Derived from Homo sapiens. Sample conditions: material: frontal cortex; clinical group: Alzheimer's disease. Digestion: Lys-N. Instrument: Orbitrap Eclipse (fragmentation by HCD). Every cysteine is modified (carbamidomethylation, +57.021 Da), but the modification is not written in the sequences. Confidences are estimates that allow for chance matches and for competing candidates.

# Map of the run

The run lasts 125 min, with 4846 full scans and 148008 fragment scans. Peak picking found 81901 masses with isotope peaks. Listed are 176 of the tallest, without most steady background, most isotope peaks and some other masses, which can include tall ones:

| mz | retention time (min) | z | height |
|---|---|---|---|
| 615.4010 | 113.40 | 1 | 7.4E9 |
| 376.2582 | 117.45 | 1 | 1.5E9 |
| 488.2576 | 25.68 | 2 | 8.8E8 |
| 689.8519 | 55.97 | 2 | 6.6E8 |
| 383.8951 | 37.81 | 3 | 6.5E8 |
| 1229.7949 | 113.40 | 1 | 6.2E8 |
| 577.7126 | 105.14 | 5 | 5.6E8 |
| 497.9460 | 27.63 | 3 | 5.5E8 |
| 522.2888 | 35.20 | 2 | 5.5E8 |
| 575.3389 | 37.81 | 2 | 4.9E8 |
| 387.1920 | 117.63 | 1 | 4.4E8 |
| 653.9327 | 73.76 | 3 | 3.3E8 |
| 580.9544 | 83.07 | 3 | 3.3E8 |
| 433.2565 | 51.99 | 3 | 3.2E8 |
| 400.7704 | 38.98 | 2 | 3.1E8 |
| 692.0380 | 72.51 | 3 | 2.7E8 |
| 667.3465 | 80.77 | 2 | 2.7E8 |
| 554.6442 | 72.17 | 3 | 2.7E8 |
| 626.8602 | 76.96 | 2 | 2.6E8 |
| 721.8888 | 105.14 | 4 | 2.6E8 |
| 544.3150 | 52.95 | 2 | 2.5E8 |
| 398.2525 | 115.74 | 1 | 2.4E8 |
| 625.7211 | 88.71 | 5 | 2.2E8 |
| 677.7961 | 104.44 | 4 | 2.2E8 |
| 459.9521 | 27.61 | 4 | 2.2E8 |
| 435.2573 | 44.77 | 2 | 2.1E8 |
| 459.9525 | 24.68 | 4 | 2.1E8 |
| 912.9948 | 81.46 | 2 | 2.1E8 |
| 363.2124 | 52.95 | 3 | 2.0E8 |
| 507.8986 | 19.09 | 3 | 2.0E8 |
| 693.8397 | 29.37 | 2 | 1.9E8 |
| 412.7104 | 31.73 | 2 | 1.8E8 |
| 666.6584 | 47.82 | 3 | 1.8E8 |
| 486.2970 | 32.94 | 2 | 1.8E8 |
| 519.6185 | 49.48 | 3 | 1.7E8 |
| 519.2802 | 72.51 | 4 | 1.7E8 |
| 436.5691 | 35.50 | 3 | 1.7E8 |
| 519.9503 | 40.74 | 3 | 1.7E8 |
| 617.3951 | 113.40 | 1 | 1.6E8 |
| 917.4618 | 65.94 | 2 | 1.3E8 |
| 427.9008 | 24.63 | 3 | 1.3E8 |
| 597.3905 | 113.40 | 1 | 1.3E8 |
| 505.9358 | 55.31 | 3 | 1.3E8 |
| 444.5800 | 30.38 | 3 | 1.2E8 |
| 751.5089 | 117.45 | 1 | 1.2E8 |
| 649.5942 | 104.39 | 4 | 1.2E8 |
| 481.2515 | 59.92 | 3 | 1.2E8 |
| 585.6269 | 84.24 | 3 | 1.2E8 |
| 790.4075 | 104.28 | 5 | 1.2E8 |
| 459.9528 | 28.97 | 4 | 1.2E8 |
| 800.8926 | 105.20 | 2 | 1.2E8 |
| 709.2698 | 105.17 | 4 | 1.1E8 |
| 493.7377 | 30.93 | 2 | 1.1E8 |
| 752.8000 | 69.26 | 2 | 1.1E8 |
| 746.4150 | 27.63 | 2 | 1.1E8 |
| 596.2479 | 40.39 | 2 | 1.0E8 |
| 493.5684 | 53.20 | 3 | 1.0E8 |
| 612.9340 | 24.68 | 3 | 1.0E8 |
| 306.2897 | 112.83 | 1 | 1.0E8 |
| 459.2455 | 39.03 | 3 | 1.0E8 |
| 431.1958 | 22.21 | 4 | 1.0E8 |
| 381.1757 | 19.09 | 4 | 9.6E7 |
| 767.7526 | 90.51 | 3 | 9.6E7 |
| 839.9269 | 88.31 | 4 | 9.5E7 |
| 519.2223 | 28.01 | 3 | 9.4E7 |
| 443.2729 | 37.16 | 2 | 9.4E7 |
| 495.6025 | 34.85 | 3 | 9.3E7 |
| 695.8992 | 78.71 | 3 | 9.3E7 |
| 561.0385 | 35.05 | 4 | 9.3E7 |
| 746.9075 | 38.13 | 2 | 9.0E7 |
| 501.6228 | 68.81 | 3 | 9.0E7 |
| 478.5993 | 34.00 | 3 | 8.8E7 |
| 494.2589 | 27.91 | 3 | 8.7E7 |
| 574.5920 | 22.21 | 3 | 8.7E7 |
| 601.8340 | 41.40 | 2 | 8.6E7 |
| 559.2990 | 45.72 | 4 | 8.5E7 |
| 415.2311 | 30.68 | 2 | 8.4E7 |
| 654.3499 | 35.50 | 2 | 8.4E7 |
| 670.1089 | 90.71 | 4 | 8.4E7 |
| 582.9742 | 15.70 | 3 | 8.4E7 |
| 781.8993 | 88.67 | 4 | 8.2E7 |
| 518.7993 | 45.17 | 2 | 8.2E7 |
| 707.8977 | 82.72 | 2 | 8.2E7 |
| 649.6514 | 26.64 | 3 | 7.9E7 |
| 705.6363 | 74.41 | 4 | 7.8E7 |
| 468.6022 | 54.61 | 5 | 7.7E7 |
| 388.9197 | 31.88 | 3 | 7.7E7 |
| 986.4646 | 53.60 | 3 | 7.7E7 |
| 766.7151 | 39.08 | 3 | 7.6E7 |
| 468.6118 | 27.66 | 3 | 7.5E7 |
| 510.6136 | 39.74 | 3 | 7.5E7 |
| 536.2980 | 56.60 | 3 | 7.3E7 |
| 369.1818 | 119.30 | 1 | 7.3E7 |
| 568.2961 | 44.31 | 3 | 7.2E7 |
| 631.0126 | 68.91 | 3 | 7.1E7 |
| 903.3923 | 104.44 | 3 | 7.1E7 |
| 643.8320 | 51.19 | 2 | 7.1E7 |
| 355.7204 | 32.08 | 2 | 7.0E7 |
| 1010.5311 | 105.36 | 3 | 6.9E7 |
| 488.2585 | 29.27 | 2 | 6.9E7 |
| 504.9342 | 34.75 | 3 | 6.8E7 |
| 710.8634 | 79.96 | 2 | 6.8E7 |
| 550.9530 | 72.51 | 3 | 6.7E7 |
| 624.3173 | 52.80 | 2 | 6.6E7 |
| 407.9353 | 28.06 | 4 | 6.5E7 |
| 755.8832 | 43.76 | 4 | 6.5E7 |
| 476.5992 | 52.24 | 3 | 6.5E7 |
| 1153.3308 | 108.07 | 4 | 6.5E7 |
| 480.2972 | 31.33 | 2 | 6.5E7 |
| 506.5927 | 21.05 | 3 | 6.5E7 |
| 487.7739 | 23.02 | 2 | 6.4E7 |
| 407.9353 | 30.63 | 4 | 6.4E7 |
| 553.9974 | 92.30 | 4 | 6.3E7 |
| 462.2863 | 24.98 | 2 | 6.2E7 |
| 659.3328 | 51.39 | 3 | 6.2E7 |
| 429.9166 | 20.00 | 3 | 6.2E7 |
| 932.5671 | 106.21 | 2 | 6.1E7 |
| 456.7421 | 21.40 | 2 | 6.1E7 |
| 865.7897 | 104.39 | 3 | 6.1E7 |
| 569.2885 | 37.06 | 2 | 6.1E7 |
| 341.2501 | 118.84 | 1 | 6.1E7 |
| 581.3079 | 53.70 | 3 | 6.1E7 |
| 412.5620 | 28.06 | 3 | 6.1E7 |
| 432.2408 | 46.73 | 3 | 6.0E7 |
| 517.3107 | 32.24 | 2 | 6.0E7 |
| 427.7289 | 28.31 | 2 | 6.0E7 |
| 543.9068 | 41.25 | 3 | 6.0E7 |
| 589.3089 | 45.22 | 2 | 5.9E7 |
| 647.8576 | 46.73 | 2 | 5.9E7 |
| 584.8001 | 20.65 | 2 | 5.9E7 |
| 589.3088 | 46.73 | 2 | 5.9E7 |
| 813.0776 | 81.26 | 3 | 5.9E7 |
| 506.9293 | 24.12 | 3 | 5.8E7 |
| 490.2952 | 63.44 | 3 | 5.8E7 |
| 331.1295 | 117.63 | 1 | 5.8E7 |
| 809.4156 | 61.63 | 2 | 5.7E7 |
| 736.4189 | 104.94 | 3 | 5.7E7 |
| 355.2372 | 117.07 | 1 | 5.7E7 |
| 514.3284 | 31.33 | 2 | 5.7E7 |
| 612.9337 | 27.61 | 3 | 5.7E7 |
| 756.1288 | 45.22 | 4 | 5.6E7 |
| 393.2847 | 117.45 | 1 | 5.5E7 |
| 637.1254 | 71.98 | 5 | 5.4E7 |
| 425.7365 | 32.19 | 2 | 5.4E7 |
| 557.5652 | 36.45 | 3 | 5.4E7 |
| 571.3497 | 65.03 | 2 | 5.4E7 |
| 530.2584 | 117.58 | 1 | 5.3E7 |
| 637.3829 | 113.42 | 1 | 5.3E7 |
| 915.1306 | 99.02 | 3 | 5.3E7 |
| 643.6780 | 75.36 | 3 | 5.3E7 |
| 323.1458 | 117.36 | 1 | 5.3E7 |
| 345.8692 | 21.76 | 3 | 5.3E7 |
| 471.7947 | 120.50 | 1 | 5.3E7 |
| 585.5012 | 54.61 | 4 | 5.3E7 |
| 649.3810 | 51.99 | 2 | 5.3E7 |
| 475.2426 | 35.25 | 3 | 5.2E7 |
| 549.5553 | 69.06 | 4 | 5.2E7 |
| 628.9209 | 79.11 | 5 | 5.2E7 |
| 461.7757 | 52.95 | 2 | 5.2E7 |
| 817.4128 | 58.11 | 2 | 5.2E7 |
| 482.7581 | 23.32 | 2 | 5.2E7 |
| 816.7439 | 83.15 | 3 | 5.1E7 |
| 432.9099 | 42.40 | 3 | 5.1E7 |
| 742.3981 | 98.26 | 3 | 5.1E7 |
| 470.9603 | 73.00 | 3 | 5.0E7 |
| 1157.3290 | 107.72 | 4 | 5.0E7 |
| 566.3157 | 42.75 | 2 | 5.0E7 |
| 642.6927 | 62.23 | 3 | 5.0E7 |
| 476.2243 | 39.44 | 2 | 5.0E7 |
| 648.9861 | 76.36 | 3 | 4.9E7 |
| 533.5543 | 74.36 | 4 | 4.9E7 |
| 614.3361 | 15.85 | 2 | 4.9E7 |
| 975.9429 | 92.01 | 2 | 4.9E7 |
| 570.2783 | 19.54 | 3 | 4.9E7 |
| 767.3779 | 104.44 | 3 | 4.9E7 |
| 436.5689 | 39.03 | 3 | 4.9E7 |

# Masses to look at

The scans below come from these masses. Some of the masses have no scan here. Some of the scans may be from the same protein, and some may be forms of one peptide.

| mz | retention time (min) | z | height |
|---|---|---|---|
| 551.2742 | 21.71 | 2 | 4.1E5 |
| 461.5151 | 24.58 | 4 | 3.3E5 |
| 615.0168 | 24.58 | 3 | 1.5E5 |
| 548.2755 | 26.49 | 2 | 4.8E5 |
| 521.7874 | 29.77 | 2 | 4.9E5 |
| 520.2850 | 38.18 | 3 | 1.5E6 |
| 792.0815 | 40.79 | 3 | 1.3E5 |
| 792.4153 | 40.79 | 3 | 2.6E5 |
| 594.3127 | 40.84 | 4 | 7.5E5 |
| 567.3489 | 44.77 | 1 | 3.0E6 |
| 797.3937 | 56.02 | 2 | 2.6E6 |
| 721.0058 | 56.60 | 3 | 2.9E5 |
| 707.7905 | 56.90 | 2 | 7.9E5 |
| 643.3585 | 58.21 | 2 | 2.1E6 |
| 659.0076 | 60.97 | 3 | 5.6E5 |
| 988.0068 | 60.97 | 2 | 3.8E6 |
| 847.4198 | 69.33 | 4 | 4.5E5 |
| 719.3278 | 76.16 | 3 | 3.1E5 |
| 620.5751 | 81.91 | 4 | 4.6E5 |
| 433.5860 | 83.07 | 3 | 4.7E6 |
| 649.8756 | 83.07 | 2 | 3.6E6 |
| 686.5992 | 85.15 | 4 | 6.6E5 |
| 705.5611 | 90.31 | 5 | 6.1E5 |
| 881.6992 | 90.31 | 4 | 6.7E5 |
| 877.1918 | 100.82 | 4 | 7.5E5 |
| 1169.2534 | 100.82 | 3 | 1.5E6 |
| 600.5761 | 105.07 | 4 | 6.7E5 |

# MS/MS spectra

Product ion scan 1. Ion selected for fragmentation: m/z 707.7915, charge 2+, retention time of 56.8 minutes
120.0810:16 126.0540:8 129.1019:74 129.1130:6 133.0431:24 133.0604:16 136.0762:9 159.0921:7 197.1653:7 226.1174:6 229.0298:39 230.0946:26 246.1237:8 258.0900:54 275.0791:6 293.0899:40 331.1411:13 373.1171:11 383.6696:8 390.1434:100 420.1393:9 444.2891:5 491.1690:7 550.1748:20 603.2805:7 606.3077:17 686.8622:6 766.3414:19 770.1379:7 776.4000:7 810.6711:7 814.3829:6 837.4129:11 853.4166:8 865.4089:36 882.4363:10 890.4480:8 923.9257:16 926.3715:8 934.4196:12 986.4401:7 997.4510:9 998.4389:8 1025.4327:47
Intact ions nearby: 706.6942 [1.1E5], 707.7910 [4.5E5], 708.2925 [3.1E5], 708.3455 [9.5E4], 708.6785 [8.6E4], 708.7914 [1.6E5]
Putative peptide: KFCGLCVCPCN
How sure: confident, 99%
From: Synaptosomal-associated protein 25 (SNAP25, P60880)
Fragment matches: 120.0810 -> F immonium, 133.0431 -> C(cam) immonium, 133.0604 -> y1, 230.0946 -> internal-CP-CO, 258.0900 -> internal-CP, 275.0791 -> y2-H2O, 293.0899 -> y2, 331.1411 -> internal-CGL, 373.1171 -> y3-NH3, 383.6696 -> b6++, 390.1434 -> y3, 420.1393 -> internal-CVC, 550.1748 -> y4, 606.3077 -> b5, 766.3414 -> b6, 837.4129 -> a7, 865.4089 -> b7, 1025.4327 -> b8

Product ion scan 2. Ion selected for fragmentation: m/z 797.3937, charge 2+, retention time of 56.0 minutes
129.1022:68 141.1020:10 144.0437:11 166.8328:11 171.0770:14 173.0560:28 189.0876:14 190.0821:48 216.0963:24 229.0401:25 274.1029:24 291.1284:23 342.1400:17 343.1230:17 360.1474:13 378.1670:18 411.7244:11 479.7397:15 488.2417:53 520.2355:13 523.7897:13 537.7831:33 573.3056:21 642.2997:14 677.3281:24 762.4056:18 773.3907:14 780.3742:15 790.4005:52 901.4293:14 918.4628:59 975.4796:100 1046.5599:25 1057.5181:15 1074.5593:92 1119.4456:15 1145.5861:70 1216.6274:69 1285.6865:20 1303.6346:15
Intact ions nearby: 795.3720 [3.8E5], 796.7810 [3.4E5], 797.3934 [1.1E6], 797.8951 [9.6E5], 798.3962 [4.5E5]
Putative peptide: KGEFTNLQGVAASTNG
How sure: confident, 99%
From: Tripartite motif-containing protein 2 (TRIM2, Q9C040)
Fragment matches: 171.0770 -> internal-ST-H2O, 173.0560 -> y2-NH3, 189.0876 -> internal-ST, 190.0821 -> y2, 216.0963 -> internal-TN, 274.1029 -> y3-NH3, 291.1284 -> y3, 360.1474 -> y4-H2O, 378.1670 -> y4, 479.7397 -> b9-NH3++, 488.2417 -> b9++, 520.2355 -> y6, 537.7831 -> b10++, 573.3056 -> b11++, 677.3281 -> b6, 773.3907 -> b7-NH3, 790.4005 -> b7, 901.4293 -> b8-NH3, 918.4628 -> b8, 975.4796 -> b9, 1046.5599 -> a10, 1057.5181 -> b10-NH3, 1074.5593 -> b10, 1145.5861 -> b11, 1216.6274 -> b12

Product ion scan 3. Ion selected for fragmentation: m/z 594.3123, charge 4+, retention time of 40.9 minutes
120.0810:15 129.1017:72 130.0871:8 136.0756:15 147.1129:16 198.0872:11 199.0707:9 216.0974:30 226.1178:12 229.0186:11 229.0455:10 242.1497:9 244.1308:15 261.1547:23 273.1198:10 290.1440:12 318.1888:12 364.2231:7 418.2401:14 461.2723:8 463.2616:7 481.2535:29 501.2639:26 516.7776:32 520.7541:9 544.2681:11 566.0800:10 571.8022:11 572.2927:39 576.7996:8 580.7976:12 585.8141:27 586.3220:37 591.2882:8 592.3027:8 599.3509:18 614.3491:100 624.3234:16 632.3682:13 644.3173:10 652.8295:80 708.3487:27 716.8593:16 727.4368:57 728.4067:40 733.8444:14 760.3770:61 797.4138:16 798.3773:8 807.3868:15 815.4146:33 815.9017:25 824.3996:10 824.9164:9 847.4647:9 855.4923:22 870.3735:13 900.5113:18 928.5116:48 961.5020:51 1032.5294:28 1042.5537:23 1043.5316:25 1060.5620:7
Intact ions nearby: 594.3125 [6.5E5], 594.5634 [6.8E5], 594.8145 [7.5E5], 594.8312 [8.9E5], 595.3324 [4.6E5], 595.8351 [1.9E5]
Putative peptide: KTAAELLQSQGSQAGGSQTLKRD
How sure: confident, 99%
From: Septin-6 (SEPTIN6, Q14141)
Fragment matches: 198.0872 -> internal-QS-H2O, 216.0974 -> internal-QS, 226.1178 -> internal-TAA-H2O, 242.1497 -> internal-LQ, 244.1308 -> internal-TAA, 273.1198 -> y2-NH3, 290.1440 -> y2, 364.2231 -> b7++, 418.2401 -> y3, 463.2616 -> b9-NH3++, 481.2535 -> y9++, 501.2639 -> b5, 516.7776 -> y10++, 571.8022 -> y11-H2O++, 572.2927 -> y11-NH3++, 580.7976 -> y11++, 614.3491 -> b6, 624.3234 -> y12++, 632.3682 -> y5, 644.3173 -> y13-NH3++, 652.8295 -> y13++, 708.3487 -> y14-NH3++, 716.8593 -> y14++, 727.4368 -> b7, 760.3770 -> y15++, 815.4146 -> y16-H2O++, 815.9017 -> y16-NH3++, 824.3996 -> y16++, 847.4647 -> y7, 855.4923 -> b8, 961.5020 -> y9, 1032.5294 -> y10

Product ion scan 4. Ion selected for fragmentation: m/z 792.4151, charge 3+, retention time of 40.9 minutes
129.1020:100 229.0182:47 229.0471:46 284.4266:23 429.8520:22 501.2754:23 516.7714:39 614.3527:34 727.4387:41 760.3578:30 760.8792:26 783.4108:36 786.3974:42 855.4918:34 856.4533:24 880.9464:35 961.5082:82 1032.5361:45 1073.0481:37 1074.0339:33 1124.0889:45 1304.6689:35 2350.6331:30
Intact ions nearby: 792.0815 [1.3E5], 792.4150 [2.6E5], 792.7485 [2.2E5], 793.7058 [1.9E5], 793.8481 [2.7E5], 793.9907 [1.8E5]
Putative peptide: KTAAELLQSQGSQAGGSQTLKRD via the M+1 peak
How sure: probable, 90%
From: Septin-6 (SEPTIN6, Q14141)
Fragment matches: 501.2754 -> b5, 516.7714 -> y10++, 614.3527 -> b6, 727.4387 -> b7, 786.3974 -> prec-NH3+++, 855.4918 -> b8, 880.9464 -> y17++, 961.5082 -> y9, 1032.5361 -> y10, 1073.0481 -> y21++, 1304.6689 -> y13

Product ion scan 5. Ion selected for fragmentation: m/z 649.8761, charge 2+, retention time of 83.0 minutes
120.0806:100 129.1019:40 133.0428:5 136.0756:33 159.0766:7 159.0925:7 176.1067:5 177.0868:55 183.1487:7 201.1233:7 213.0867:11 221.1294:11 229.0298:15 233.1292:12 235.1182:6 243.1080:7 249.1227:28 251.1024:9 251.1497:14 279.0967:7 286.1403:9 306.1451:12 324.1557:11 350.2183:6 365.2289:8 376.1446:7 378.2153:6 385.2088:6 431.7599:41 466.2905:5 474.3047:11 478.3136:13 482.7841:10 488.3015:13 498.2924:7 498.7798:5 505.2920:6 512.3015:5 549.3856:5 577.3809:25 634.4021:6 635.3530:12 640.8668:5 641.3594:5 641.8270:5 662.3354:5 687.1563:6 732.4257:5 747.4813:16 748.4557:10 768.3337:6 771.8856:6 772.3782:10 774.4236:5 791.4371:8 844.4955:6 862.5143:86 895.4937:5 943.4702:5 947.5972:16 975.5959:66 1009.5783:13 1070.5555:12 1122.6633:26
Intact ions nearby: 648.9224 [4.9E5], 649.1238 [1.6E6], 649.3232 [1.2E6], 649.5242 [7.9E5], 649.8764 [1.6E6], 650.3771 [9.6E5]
Putative peptide: KVHLVGIDIFTG
How sure: confident, 99%
From: Eukaryotic translation initiation factor 5A-1 (EIF5A, P63241) (or a close relative)
Fragment matches: 120.0806 -> F immonium, 159.0766 -> y2-H2O, 177.0868 -> y2, 221.1294 -> internal-FT-CO, 249.1227 -> internal-FT, 251.1497 -> internal-HL, 286.1403 -> internal-GID, 306.1451 -> y3-H2O, 324.1557 -> y3, 350.2183 -> internal-VHL, 365.2289 -> b3, 385.2088 -> internal-VGID, 431.7599 -> b8++, 478.3136 -> b4, 488.3015 -> b9++, 549.3856 -> a5, 577.3809 -> b5, 634.4021 -> b6, 640.8668 -> prec-H2O++, 641.3594 -> prec-NH3++, 747.4813 -> b7, 844.4955 -> b8-H2O, 862.5143 -> b8, 947.5972 -> a9, 975.5959 -> b9, 1122.6633 -> b10

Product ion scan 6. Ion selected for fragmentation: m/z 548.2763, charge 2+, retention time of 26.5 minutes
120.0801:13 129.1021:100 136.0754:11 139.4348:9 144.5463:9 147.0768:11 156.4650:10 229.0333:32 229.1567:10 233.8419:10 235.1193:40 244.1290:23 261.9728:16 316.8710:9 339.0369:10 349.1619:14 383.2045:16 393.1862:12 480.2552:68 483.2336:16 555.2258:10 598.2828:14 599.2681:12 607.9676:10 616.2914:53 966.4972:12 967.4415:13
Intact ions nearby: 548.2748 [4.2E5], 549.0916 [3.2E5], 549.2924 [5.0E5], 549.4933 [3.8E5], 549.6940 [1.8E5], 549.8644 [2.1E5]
Putative peptide: KDSVADPHNL
How sure: probable, 90%
From: Oxaloacetate tautomerase FAHD2B, mitochondrial (FAHD2B, Q6P2I3) (or a close relative)
Fragment matches: 244.1290 -> b2, 349.1619 -> internal-PHN, 383.2045 -> y3, 480.2552 -> y4, 598.2828 -> b6-H2O, 599.2681 -> b6-NH3, 616.2914 -> b6, 967.4415 -> y9

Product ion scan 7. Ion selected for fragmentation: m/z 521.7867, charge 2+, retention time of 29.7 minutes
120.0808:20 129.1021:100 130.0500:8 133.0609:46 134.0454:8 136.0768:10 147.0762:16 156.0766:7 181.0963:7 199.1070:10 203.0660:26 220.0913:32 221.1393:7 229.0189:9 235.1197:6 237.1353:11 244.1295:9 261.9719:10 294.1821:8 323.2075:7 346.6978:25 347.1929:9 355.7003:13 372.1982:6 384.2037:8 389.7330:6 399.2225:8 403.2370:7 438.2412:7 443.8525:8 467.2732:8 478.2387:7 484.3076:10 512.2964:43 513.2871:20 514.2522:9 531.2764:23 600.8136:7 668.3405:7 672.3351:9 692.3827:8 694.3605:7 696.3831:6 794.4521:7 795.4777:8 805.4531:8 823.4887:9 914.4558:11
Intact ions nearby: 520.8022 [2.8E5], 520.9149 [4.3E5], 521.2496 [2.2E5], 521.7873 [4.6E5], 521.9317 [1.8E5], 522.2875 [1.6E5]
Putative peptide: KFVHPTLSN
How sure: confident, 99%
From: Receptor expression-enhancing protein 2 (REEP2, Q9BRK0)
Fragment matches: 120.0808 -> F immonium, 133.0609 -> y1, 181.0963 -> internal-PT-H2O, 199.1070 -> internal-PT, 203.0660 -> y2-NH3, 220.0913 -> y2, 235.1197 -> internal-HP, 237.1353 -> internal-VH, 346.6978 -> b6-H2O++, 347.1929 -> b6-NH3++, 355.7003 -> b6++, 384.2037 -> y7++, 399.2225 -> internal-PTLS, 403.2370 -> b7-H2O++, 512.2964 -> b4, 514.2522 -> y5-NH3, 531.2764 -> y5, 668.3405 -> y6, 692.3827 -> b6-H2O, 823.4887 -> b7, 914.4558 -> y8

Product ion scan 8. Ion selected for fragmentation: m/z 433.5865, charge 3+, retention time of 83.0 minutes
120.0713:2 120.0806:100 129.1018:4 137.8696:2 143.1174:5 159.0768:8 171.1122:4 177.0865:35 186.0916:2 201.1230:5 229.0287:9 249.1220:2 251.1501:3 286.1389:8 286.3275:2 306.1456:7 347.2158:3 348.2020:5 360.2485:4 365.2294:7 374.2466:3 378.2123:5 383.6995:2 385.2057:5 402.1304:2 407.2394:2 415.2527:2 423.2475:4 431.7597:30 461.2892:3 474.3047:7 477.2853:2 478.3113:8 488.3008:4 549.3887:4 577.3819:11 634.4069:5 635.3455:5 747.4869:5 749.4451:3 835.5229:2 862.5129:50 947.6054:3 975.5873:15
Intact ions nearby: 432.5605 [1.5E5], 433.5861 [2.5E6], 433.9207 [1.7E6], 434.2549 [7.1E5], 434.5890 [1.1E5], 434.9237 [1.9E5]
Same neutral mass as scan 5, at another charge and at about the same time. The peaks in common include that scan's b5, b6, b7, b8, b8++, b9, b9++ and y2.
Putative peptide: KVHLVGIDIFTG
How sure: confident, 99%
From: Eukaryotic translation initiation factor 5A-1 (EIF5A, P63241) (or a close relative)
Fragment matches: 120.0806 -> F immonium, 143.1174 -> internal-GI-CO, 159.0768 -> y2-H2O, 171.1122 -> internal-GI, 177.0865 -> y2, 249.1220 -> internal-FT, 251.1501 -> internal-HL, 286.1389 -> internal-GID, 306.1456 -> y3-H2O, 347.2158 -> b3-H2O, 348.2020 -> b3-NH3, 365.2294 -> b3, 374.2466 -> b7++, 385.2057 -> internal-VGID, 407.2394 -> internal-HLVG, 423.2475 -> b8-NH3++, 431.7597 -> b8++, 461.2892 -> b4-NH3, 478.3113 -> b4, 488.3008 -> b9++, 549.3887 -> a5, 577.3819 -> b5, 634.4069 -> b6, 747.4869 -> b7, 862.5129 -> b8, 947.6054 -> a9, 975.5873 -> b9

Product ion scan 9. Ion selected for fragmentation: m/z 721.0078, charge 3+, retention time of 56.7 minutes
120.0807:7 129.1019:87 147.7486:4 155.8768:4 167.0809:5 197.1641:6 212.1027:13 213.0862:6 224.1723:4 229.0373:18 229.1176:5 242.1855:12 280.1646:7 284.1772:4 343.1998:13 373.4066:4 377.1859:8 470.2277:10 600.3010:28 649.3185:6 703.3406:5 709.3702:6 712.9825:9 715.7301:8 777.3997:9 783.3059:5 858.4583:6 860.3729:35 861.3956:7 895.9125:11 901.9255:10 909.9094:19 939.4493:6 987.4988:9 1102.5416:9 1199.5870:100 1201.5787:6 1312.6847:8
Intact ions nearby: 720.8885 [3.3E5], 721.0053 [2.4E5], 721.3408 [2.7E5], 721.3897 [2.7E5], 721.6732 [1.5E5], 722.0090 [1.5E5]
Putative peptide: KKYEDICPSTHNMDVPNI
How sure: probable, 90%
From: Eukaryotic translation initiation factor 5A-1 (EIF5A, P63241) (or a close relative)
Fragment matches: 129.1019 -> b2++, 229.1176 -> y2-NH3, 343.1998 -> y3, 470.2277 -> y8++, 777.3997 -> b6, 860.3729 -> b14++, 909.9094 -> b15++, 939.4493 -> y8

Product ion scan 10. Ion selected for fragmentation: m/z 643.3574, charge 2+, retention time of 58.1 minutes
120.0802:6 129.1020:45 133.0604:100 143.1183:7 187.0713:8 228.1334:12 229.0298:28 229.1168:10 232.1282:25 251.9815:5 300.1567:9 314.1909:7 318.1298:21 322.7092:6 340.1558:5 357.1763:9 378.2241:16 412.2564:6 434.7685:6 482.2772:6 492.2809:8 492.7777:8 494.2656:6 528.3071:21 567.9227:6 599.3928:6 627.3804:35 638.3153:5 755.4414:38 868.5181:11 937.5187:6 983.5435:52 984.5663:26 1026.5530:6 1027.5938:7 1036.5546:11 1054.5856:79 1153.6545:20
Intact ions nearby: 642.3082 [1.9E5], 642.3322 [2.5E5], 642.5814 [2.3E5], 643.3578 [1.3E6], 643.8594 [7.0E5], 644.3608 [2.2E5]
Putative peptide: KASLQVQLDAVN
How sure: confident, 99%
From: Tripartite motif-containing protein 2 (TRIM2, Q9C040)
Fragment matches: 133.0604 -> y1, 187.0713 -> internal-DA, 228.1334 -> internal-QV, 229.1168 -> internal-LD, 232.1282 -> y2, 300.1567 -> internal-LDA, 314.1909 -> b6++, 357.1763 -> internal-QLD, 378.2241 -> b7++, 434.7685 -> b8++, 492.2809 -> b9++, 492.7777 -> b9++ M+1, 528.3071 -> b5, 627.3804 -> b6, 755.4414 -> b7, 868.5181 -> b8, 983.5435 -> b9, 1054.5856 -> b10, 1153.6545 -> b11

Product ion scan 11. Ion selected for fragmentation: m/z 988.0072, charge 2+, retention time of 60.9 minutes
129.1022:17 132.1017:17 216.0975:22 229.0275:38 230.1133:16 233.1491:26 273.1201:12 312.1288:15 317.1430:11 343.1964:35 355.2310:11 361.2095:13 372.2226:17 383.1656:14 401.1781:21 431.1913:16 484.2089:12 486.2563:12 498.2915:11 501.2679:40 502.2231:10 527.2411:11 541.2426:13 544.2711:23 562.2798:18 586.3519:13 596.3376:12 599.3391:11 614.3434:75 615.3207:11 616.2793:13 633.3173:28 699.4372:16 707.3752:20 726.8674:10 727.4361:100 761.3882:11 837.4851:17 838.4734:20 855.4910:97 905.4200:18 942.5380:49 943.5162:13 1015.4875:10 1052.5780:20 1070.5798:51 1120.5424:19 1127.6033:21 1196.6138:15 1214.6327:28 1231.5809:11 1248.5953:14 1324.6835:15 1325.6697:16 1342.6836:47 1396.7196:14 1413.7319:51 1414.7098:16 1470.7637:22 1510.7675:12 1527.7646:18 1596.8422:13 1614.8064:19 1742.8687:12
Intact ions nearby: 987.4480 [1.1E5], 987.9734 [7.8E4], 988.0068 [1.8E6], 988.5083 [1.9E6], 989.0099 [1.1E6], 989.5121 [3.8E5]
Relative to scan 3, this peptide measures about 399.22 Da lighter. The peaks in common include that scan's b5, b6, b7 and b8. Shifted by that mass: scan 3's y5 to 233.1491 (y2 here), y9 to 562.2798 (y6 here), y10 to 633.3173 (y7 here).
Putative peptide: KTAAELLQSQGSQAGGSQTL
How sure: confident, 99%
From: Septin-6 (SEPTIN6, Q14141)
Fragment matches: 132.1017 -> y1, 216.0975 -> internal-QS, 230.1133 -> internal-QT, 233.1491 -> y2, 273.1201 -> internal-SQG, 317.1430 -> internal-SQT, 343.1964 -> y3-H2O, 355.2310 -> internal-LLQ, 361.2095 -> y3, 372.2226 -> b4, 401.1781 -> internal-QSQG, 501.2679 -> b5, 544.2711 -> y6-H2O, 562.2798 -> y6, 586.3519 -> a6, 596.3376 -> b6-H2O, 614.3434 -> b6, 615.3207 -> y7-H2O, 633.3173 -> y7, 699.4372 -> a7, 707.3752 -> b14++, 726.8674 -> b15-H2O++, 727.4361 -> b7, 761.3882 -> y8, 837.4851 -> b8-H2O, 838.4734 -> b8-NH3, 855.4910 -> b8, 905.4200 -> y10, 942.5380 -> b9, 1015.4875 -> y11-H2O, 1052.5780 -> b10-H2O, 1070.5798 -> b10, 1120.5424 -> y12, 1127.6033 -> b11, 1196.6138 -> b12-H2O, 1214.6327 -> b12, 1248.5953 -> y13, 1324.6835 -> b13-H2O, 1325.6697 -> b13-NH3, 1342.6836 -> b13, 1396.7196 -> b14-NH3, 1413.7319 -> b14, 1470.7637 -> b15, 1510.7675 -> b16-NH3, 1527.7646 -> b16, 1614.8064 -> b17, 1742.8687 -> b18

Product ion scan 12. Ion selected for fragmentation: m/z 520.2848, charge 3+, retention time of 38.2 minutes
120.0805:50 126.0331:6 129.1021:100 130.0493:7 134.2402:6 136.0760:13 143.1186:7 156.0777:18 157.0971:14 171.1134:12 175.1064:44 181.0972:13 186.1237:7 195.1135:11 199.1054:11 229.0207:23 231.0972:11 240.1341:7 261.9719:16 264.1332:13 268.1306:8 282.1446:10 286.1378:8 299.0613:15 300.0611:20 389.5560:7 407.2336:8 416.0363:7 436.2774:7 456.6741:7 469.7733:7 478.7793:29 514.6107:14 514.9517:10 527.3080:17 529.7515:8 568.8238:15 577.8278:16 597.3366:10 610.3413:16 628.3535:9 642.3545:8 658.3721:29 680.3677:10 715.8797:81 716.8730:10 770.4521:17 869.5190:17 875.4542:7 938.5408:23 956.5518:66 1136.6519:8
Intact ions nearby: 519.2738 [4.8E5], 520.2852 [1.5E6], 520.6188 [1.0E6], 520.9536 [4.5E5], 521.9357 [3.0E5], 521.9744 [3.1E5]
Putative peptide: KVIRSADVSPTTEGV
How sure: confident, 99%
From: Tripartite motif-containing protein 2 (TRIM2, Q9C040)
Fragment matches: 157.0971 -> y2-H2O, 171.1134 -> internal-PT-CO, 175.1064 -> y2, 181.0972 -> internal-PT-H2O, 199.1054 -> internal-PT, 231.0972 -> internal-TE, 286.1378 -> y3-H2O, 469.7733 -> b9-H2O++, 478.7793 -> b9++, 514.6107 -> prec-NH3+++, 527.3080 -> b10++, 568.8238 -> b11-H2O++, 577.8278 -> b11++, 628.3535 -> b12++, 715.8797 -> y14++, 770.4521 -> b7, 869.5190 -> b8, 938.5408 -> b9-H2O, 956.5518 -> b9, 1136.6519 -> b11-H2O

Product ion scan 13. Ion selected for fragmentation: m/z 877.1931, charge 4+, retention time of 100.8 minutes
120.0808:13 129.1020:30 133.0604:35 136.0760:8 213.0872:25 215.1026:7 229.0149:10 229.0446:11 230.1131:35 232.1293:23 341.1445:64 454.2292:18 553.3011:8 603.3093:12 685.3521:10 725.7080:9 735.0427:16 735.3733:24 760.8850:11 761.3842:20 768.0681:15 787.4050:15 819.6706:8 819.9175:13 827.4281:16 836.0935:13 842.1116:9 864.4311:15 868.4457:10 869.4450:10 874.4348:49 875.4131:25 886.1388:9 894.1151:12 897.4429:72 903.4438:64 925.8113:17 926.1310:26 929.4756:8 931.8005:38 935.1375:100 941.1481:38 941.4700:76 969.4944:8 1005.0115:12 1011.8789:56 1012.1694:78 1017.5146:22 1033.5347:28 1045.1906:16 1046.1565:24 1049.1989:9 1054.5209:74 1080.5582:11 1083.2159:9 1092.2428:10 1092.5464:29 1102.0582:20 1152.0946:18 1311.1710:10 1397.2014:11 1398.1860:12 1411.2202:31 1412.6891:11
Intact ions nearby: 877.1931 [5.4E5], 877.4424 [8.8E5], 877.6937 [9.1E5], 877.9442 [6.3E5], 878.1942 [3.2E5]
Putative peptide: [Acetyl]-AATDIARQVGEGCRTVPLAGHVGFDSLPDQLVN
How sure: probable, 90%
From: Septin-6 (SEPTIN6, Q14141)
Fragment matches: 120.0808 -> F immonium, 133.0604 -> y1, 215.1026 -> y2-NH3, 232.1293 -> y2, 341.1445 -> internal-PDQ, 454.2292 -> internal-LPDQ, 553.3011 -> internal-PDQLV, 685.3521 -> y6, 735.0427 -> b21+++, 735.3733 -> b21+++ M+1, 768.0681 -> b22+++, 836.0935 -> b24+++, 864.4311 -> b16++, 868.4457 -> y8-NH3, 869.4450 -> b8, 874.4348 -> b25+++, 903.4438 -> b26+++, 941.1481 -> b27+++, 969.4944 -> b18++, 1005.0115 -> b19++, 1033.5347 -> b20++, 1054.5209 -> b30+++, 1102.0582 -> b21++, 1311.1710 -> b25++, 1411.2202 -> b27++

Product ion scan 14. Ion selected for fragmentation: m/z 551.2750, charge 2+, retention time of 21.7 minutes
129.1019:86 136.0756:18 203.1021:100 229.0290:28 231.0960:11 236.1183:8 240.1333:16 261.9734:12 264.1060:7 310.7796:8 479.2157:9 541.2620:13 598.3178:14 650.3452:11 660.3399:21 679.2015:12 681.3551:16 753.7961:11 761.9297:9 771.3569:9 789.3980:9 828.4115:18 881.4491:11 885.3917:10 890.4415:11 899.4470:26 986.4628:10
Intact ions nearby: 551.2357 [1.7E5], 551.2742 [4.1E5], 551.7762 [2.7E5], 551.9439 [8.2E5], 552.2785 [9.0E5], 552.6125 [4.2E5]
Putative peptide: KTTESSPPAPS
How sure: probable, 90%
Runners-up: KETPAATEAPS, unlikely, 5%
Another sequence also explains some of the peaks.
From: Cyclic nucleotide-gated channel alpha-4 (CNGA4, Q8IV77)
Fragment matches for the leading candidate: 203.1021 -> y2, 771.3569 -> y8, 828.4115 -> b8, 881.4491 -> b9-H2O, 899.4470 -> b9

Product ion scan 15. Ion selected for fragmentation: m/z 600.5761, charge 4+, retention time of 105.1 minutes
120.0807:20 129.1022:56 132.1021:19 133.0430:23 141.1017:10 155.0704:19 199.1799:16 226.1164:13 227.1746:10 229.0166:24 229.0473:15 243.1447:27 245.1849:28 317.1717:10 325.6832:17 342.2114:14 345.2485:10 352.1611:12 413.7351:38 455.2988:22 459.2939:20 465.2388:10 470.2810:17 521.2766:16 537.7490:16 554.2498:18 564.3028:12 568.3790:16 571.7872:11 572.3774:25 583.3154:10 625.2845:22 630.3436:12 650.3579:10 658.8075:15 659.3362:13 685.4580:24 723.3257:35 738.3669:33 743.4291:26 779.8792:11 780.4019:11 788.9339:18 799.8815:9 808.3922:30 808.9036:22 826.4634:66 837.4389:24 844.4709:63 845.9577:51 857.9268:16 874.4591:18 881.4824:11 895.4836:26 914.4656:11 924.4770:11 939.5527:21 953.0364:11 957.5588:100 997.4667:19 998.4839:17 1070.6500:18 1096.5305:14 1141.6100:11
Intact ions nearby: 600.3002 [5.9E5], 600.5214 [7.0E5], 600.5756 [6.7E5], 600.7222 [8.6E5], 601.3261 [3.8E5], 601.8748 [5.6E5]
Putative peptide: KKGDEVQCEIEELGVIINKVV
How sure: confident, 99%
From: Oxaloacetate tautomerase FAHD2B, mitochondrial (FAHD2B, Q6P2I3) (or a close relative)
Fragment matches: 129.1022 -> b2++, 133.0430 -> C(cam) immonium, 342.2114 -> internal-NKV, 345.2485 -> y3, 455.2988 -> internal-INKV, 459.2939 -> y4, 537.7490 -> b9++, 572.3774 -> y5, 658.8075 -> b11++, 685.4580 -> y6, 723.3257 -> b12++, 779.8792 -> b13++, 799.8815 -> b14-NH3++, 808.3922 -> b14++, 857.9268 -> b15++, 914.4656 -> b16++, 1141.6100 -> b20++

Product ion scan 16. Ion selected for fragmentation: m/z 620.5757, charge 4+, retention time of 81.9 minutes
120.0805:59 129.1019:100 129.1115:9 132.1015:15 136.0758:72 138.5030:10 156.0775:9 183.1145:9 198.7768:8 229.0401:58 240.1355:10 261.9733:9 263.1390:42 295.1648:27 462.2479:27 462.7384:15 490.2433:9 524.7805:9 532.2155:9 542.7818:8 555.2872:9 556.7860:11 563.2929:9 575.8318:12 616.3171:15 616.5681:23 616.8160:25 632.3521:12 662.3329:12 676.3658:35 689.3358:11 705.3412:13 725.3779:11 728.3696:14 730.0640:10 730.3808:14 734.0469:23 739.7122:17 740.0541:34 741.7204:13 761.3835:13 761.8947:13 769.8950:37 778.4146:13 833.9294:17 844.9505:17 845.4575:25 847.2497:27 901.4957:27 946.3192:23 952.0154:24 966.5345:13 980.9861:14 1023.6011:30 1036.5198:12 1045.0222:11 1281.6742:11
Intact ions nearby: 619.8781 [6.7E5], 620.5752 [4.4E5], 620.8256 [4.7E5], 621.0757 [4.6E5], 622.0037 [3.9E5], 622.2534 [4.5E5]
Putative peptide: KEGDFTLSLRLYDQHIRGSPF
How sure: probable, 90%
From: Tripartite motif-containing protein 2 (TRIM2, Q9C040)
Fragment matches: 120.0805 -> F immonium, 136.0758 -> Y immonium, 240.1355 -> b2-H2O, 263.1390 -> y2, 462.2479 -> y8-H2O++, 462.7384 -> y8-NH3++, 563.2929 -> y5, 616.3171 -> prec-NH3++++, 616.5681 -> prec-NH3++++ M+1, 616.8160 -> prec-NH3++++ M+2, 676.3658 -> y6, 739.7122 -> b19+++, 761.3835 -> b13-NH3++, 769.8950 -> b13++, 833.9294 -> b14++, 844.9505 -> y14++, 845.4575 -> y14++ M+1, 901.4957 -> y15++, 952.0154 -> y16++

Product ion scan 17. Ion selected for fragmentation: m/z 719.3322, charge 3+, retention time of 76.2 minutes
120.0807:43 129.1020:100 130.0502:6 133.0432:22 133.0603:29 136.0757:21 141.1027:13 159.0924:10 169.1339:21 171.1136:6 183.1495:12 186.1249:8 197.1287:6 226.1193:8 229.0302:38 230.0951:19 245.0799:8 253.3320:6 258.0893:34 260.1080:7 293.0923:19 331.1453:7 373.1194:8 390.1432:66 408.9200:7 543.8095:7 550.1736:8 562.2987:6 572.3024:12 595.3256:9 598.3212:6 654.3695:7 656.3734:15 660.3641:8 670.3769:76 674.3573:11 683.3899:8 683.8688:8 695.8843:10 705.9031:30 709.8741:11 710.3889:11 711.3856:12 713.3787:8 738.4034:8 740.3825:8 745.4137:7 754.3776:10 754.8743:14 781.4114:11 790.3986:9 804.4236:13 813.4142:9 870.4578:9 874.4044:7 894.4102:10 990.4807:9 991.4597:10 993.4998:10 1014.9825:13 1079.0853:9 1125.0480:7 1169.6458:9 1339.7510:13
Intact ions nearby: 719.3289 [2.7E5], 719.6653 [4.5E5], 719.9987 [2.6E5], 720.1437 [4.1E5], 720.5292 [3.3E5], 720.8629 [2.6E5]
Relative to scan 1, the neutral mass is about 741.41 Da heavier. The peaks in common include that scan's y1, y2, y3 and y4. Shifted by that mass, divided by the ion's charge: scan 1's b6++ to 754.3776 (b13++ here).
Putative peptide: KNLTDLGKFCGLCVCPCN
How sure: probable, 90%
From: Synaptosomal-associated protein 25 (SNAP25, P60880)
Fragment matches: 120.0807 -> F immonium, 133.0432 -> C(cam) immonium, 133.0603 -> y1, 226.1193 -> b2-NH3, 293.0923 -> y2, 331.1453 -> internal-CGL, 373.1194 -> y3-NH3, 390.1432 -> y3, 550.1736 -> y4, 572.3024 -> b5, 674.3573 -> b12++, 754.3776 -> b13++, 754.8743 -> b13++ M+1

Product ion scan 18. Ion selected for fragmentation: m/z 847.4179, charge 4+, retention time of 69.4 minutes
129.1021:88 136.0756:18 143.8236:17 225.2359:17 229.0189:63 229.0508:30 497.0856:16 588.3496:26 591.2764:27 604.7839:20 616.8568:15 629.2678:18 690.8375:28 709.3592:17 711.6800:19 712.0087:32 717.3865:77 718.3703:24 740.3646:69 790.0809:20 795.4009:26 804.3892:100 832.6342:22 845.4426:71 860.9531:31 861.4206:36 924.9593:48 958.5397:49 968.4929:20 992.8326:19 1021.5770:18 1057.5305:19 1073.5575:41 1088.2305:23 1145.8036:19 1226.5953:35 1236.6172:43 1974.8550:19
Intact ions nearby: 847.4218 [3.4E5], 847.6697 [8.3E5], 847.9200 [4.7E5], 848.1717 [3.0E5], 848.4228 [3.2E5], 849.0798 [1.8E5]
Putative peptide: KFEGEPATHTQPGVQLQSNTYDLQESNVRL
How sure: probable, 90%
From: Septin-6 (SEPTIN6, Q14141)
Fragment matches: 136.0756 -> Y immonium, 588.3496 -> y5, 591.2764 -> b5, 604.7839 -> b11-H2O++, 690.8375 -> b13++, 717.3865 -> y6, 740.3646 -> b14++, 795.4009 -> b15-H2O++, 804.3892 -> b15++, 845.4426 -> y7, 860.9531 -> b16++, 924.9593 -> b17++, 958.5397 -> y8, 968.4929 -> b18++, 1073.5575 -> y9, 1226.5953 -> b11, 1236.6172 -> y10

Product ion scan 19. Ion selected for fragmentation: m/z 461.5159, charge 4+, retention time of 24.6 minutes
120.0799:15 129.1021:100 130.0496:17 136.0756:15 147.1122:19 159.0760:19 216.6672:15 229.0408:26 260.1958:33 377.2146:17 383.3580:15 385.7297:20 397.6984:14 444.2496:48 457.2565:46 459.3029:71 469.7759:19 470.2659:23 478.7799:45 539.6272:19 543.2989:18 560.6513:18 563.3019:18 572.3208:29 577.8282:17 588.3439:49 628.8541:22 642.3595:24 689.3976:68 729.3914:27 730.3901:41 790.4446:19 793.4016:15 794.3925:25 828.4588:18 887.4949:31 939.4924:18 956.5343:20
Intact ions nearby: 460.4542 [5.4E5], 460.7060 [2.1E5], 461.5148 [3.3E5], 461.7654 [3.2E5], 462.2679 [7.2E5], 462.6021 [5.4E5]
Relative to scan 12, this peptide measures about 284.20 Da heavier. The peaks in common include scan 12's b9, b9++ and b11++. Moved by the same mass: that scan's y2 to 459.3029 (y4 here).
Putative peptide: KVIRSADVSPTTEGVKR
How sure: probable, 90%
From: Tripartite motif-containing protein 2 (TRIM2, Q9C040)
Fragment matches: 159.0760 -> internal-SA, 377.2146 -> b7-NH3++, 385.7297 -> b7++, 444.2496 -> y8++, 457.2565 -> prec-NH3++++, 459.3029 -> y4, 469.7759 -> b9-H2O++, 470.2659 -> b9-NH3++, 478.7799 -> b9++, 572.3208 -> y16+++, 577.8282 -> b11++, 588.3439 -> y5, 689.3976 -> y6, 790.4446 -> y7, 887.4949 -> y8, 956.5343 -> b9

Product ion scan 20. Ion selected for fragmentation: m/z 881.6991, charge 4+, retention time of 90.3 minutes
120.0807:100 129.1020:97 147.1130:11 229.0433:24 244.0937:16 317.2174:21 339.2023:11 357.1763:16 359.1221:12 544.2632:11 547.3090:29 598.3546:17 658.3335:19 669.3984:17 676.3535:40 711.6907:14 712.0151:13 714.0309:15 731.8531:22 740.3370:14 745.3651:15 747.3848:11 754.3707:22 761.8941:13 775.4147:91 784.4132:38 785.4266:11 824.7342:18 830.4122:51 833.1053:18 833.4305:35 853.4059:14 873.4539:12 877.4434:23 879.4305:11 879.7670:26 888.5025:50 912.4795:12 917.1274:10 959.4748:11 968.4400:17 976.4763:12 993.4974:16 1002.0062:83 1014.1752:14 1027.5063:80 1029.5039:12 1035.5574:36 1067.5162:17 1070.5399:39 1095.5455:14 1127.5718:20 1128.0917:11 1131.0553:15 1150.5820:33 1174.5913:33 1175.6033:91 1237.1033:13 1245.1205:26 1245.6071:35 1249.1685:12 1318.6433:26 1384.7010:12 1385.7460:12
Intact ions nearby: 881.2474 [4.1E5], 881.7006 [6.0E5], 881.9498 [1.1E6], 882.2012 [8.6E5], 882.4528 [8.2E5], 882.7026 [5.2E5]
Putative peptide: KLNELADQDFPLHPRENDQLDFIVETEGLK
How sure: confident, 99%
From: Tripartite motif-containing protein 2 (TRIM2, Q9C040)
Fragment matches: 120.0807 -> F immonium, 129.1020 -> y1-H2O, 147.1130 -> y1, 244.0937 -> internal-NE, 317.2174 -> y3, 339.2023 -> b3-NH3, 357.1763 -> internal-LNE, 359.1221 -> internal-DQD, 547.3090 -> y5, 598.3546 -> b5, 658.3335 -> y6-H2O, 669.3984 -> b6, 676.3535 -> y6, 711.6907 -> b18+++, 714.0309 -> y18+++, 740.3370 -> internal-PRENDQ, 745.3651 -> y13-NH3++, 754.3707 -> b19+++, 775.4147 -> y7, 784.4132 -> b7, 830.4122 -> b21+++, 833.1053 -> y21+++, 877.4434 -> prec-NH3++++, 879.4305 -> b22+++, 879.7670 -> b22+++ M+1, 888.5025 -> y8, 912.4795 -> b8, 917.1274 -> b23+++, 993.4974 -> y17-NH3++, 1002.0062 -> y17++, 1027.5063 -> b9, 1035.5574 -> y9, 1070.5399 -> y18++, 1131.0553 -> b19++, 1150.5820 -> y10, 1174.5913 -> b10, 1175.6033 -> y20++, 1245.1205 -> b21++, 1318.6433 -> b22++, 1384.7010 -> b12

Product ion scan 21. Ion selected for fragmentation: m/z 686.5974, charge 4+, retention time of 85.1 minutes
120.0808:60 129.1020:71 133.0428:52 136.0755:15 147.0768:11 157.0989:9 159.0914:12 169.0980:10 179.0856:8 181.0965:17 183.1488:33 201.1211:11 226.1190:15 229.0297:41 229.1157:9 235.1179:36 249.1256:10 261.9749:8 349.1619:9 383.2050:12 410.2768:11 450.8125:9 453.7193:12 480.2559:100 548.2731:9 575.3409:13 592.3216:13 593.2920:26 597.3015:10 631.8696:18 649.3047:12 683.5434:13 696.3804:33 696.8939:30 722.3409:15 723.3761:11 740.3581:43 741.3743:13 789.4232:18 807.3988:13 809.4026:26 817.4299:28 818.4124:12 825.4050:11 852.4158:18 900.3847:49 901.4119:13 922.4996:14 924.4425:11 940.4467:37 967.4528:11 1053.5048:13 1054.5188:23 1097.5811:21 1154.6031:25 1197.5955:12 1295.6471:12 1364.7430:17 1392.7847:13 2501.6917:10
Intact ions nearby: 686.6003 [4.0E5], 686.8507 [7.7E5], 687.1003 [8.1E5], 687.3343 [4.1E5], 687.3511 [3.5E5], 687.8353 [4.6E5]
Against scan 6, the neutral mass is about 1647.82 Da heavier. Recurring here: scan 6's y3, y4 and y9.
Putative peptide: KTFDTFCPLGPALVTKDSVADPHNL
How sure: probable, 90%
From: Oxaloacetate tautomerase FAHD2B, mitochondrial (FAHD2B, Q6P2I3) (or a close relative)
Fragment matches: 120.0808 -> F immonium, 133.0428 -> C(cam) immonium, 226.1190 -> internal-GPA, 229.1157 -> y2-NH3, 349.1619 -> internal-PHN, 383.2050 -> y3, 480.2559 -> y4, 548.2731 -> y10++, 593.2920 -> b5, 649.3047 -> y6-NH3, 722.3409 -> b6-H2O, 740.3581 -> b6, 817.4299 -> y16++, 852.4158 -> y8, 900.3847 -> b7, 922.4996 -> y18++, 967.4528 -> y9, 1295.6471 -> y12

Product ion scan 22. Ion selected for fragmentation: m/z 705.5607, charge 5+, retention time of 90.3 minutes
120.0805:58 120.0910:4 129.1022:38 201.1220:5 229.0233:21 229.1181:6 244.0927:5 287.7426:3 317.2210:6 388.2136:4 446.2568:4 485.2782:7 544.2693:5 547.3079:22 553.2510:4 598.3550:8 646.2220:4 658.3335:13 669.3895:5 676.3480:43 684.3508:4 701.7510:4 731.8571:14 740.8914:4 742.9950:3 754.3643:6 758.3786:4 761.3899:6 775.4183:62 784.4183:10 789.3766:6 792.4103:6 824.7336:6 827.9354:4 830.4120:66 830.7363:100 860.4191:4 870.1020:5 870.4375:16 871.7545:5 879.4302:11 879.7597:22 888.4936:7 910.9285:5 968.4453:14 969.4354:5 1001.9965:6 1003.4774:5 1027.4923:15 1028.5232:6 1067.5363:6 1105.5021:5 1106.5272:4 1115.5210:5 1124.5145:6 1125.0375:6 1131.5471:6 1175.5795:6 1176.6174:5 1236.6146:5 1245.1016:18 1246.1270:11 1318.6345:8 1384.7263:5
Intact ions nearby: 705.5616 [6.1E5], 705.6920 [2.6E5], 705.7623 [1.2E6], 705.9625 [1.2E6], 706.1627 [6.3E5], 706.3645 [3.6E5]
Same neutral mass as scan 20, in a different charge state and at about the same time. Recurring here: scan 20's b22++, b22+++, y3, y5, y6, y7, y8 and y17++.
Putative peptide: KLNELADQDFPLHPRENDQLDFIVETEGLK
How sure: confident, 99%
From: Tripartite motif-containing protein 2 (TRIM2, Q9C040)
Fragment matches: 120.0805 -> F immonium, 129.1022 -> y1-H2O, 201.1220 -> internal-LD-CO, 229.1181 -> internal-LD, 244.0927 -> internal-NE, 317.2210 -> y3, 388.2136 -> y7++, 446.2568 -> y4, 485.2782 -> b4, 547.3079 -> y5, 598.3550 -> b5, 658.3335 -> y6-H2O, 669.3895 -> b6, 676.3480 -> y6, 684.3508 -> b12-NH3++, 754.3643 -> b19+++, 758.3786 -> y7-NH3, 761.3899 -> b13++, 775.4183 -> y7, 784.4183 -> b7, 830.4120 -> b21+++, 879.4302 -> b22+++, 879.7597 -> b22+++ M+1, 888.4936 -> y8, 1001.9965 -> y17++, 1027.4923 -> b9, 1236.6146 -> b21-NH3++, 1245.1016 -> b21++, 1318.6345 -> b22++, 1384.7263 -> b12

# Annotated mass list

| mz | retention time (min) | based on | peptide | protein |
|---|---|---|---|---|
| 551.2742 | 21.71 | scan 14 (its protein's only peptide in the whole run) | KTTESSPPAPS | CNGA4 (rests on one peptide) |
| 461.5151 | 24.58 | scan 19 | KVIRSADVSPTTEGVKR | TRIM2 |
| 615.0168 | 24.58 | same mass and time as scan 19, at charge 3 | KVIRSADVSPTTEGVKR | TRIM2 |
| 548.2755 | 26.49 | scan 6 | KDSVADPHNL | FAHD2B (or a close relative) |
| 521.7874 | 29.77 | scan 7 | KFVHPTLSN | REEP2 |
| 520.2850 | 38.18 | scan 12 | KVIRSADVSPTTEGV | TRIM2 |
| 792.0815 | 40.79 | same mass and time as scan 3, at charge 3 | KTAAELLQSQGSQAGGSQTLKRD | SEPTIN6 |
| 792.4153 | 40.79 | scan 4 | KTAAELLQSQGSQAGGSQTLKRD via the M+1 peak | SEPTIN6 |
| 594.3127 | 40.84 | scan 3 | KTAAELLQSQGSQAGGSQTLKRD | SEPTIN6 |
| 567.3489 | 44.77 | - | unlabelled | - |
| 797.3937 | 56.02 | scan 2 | KGEFTNLQGVAASTNG | TRIM2 |
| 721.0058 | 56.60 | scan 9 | KKYEDICPSTHNMDVPNI | EIF5A (or a close relative) |
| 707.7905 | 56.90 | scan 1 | KFCGLCVCPCN | SNAP25 |
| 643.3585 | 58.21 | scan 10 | KASLQVQLDAVN | TRIM2 |
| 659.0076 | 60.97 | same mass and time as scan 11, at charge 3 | KTAAELLQSQGSQAGGSQTL | SEPTIN6 |
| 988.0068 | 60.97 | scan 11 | KTAAELLQSQGSQAGGSQTL | SEPTIN6 |
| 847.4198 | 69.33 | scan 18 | KFEGEPATHTQPGVQLQSNTYDLQESNVRL | SEPTIN6 |
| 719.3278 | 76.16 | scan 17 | KNLTDLGKFCGLCVCPCN | SNAP25 |
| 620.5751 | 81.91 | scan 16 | KEGDFTLSLRLYDQHIRGSPF | TRIM2 |
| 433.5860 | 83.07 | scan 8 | KVHLVGIDIFTG | EIF5A (or a close relative) |
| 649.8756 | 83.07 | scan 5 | KVHLVGIDIFTG | EIF5A (or a close relative) |
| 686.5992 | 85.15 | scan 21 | KTFDTFCPLGPALVTKDSVADPHNL | FAHD2B (or a close relative) |
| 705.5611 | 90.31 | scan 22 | KLNELADQDFPLHPRENDQLDFIVETEGLK | TRIM2 |
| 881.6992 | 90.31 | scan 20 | KLNELADQDFPLHPRENDQLDFIVETEGLK | TRIM2 |
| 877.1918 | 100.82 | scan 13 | [Acetyl]-AATDIARQVGEGCRTVPLAGHVGFDSLPDQLVN | SEPTIN6 |
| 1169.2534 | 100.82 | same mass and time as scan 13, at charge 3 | [Acetyl]-AATDIARQVGEGCRTVPLAGHVGFDSLPDQLVN | SEPTIN6 |
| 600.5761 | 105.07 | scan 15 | KKGDEVQCEIEELGVIINKVV | FAHD2B (or a close relative) |

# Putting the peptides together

- Scans 1 and 17: 2 peptides of Synaptosomal-associated protein 25 (SNAP25, P60880). These scans cover residues 76-93 of its 206 residues.
- Scans 2, 10, 12, 16, 19, 20 and 22: 6 peptides of Tripartite motif-containing protein 2 (TRIM2, Q9C040). These scans cover residues 162-173, 280-309, 397-417, 420-436 and 483-498 of its 744 residues.
- Scans 3, 4, 11, 13 and 18: 4 peptides of Septin-6 (SEPTIN6, Q14141). These scans cover residues 2-34, 66-95 and 400-422 of its 434 residues.
- Scans 5, 8 and 9: 2 peptides of Eukaryotic translation initiation factor 5A-1 (EIF5A, P63241). These scans cover residues 55-84 of its 154 residues. Each could also come from a close relative.
- Scans 6, 15 and 21: 3 peptides of Oxaloacetate tautomerase FAHD2B, mitochondrial (FAHD2B, Q6P2I3). These scans cover residues 209-233 and 294-314 of its 314 residues. Each could also come from a close relative.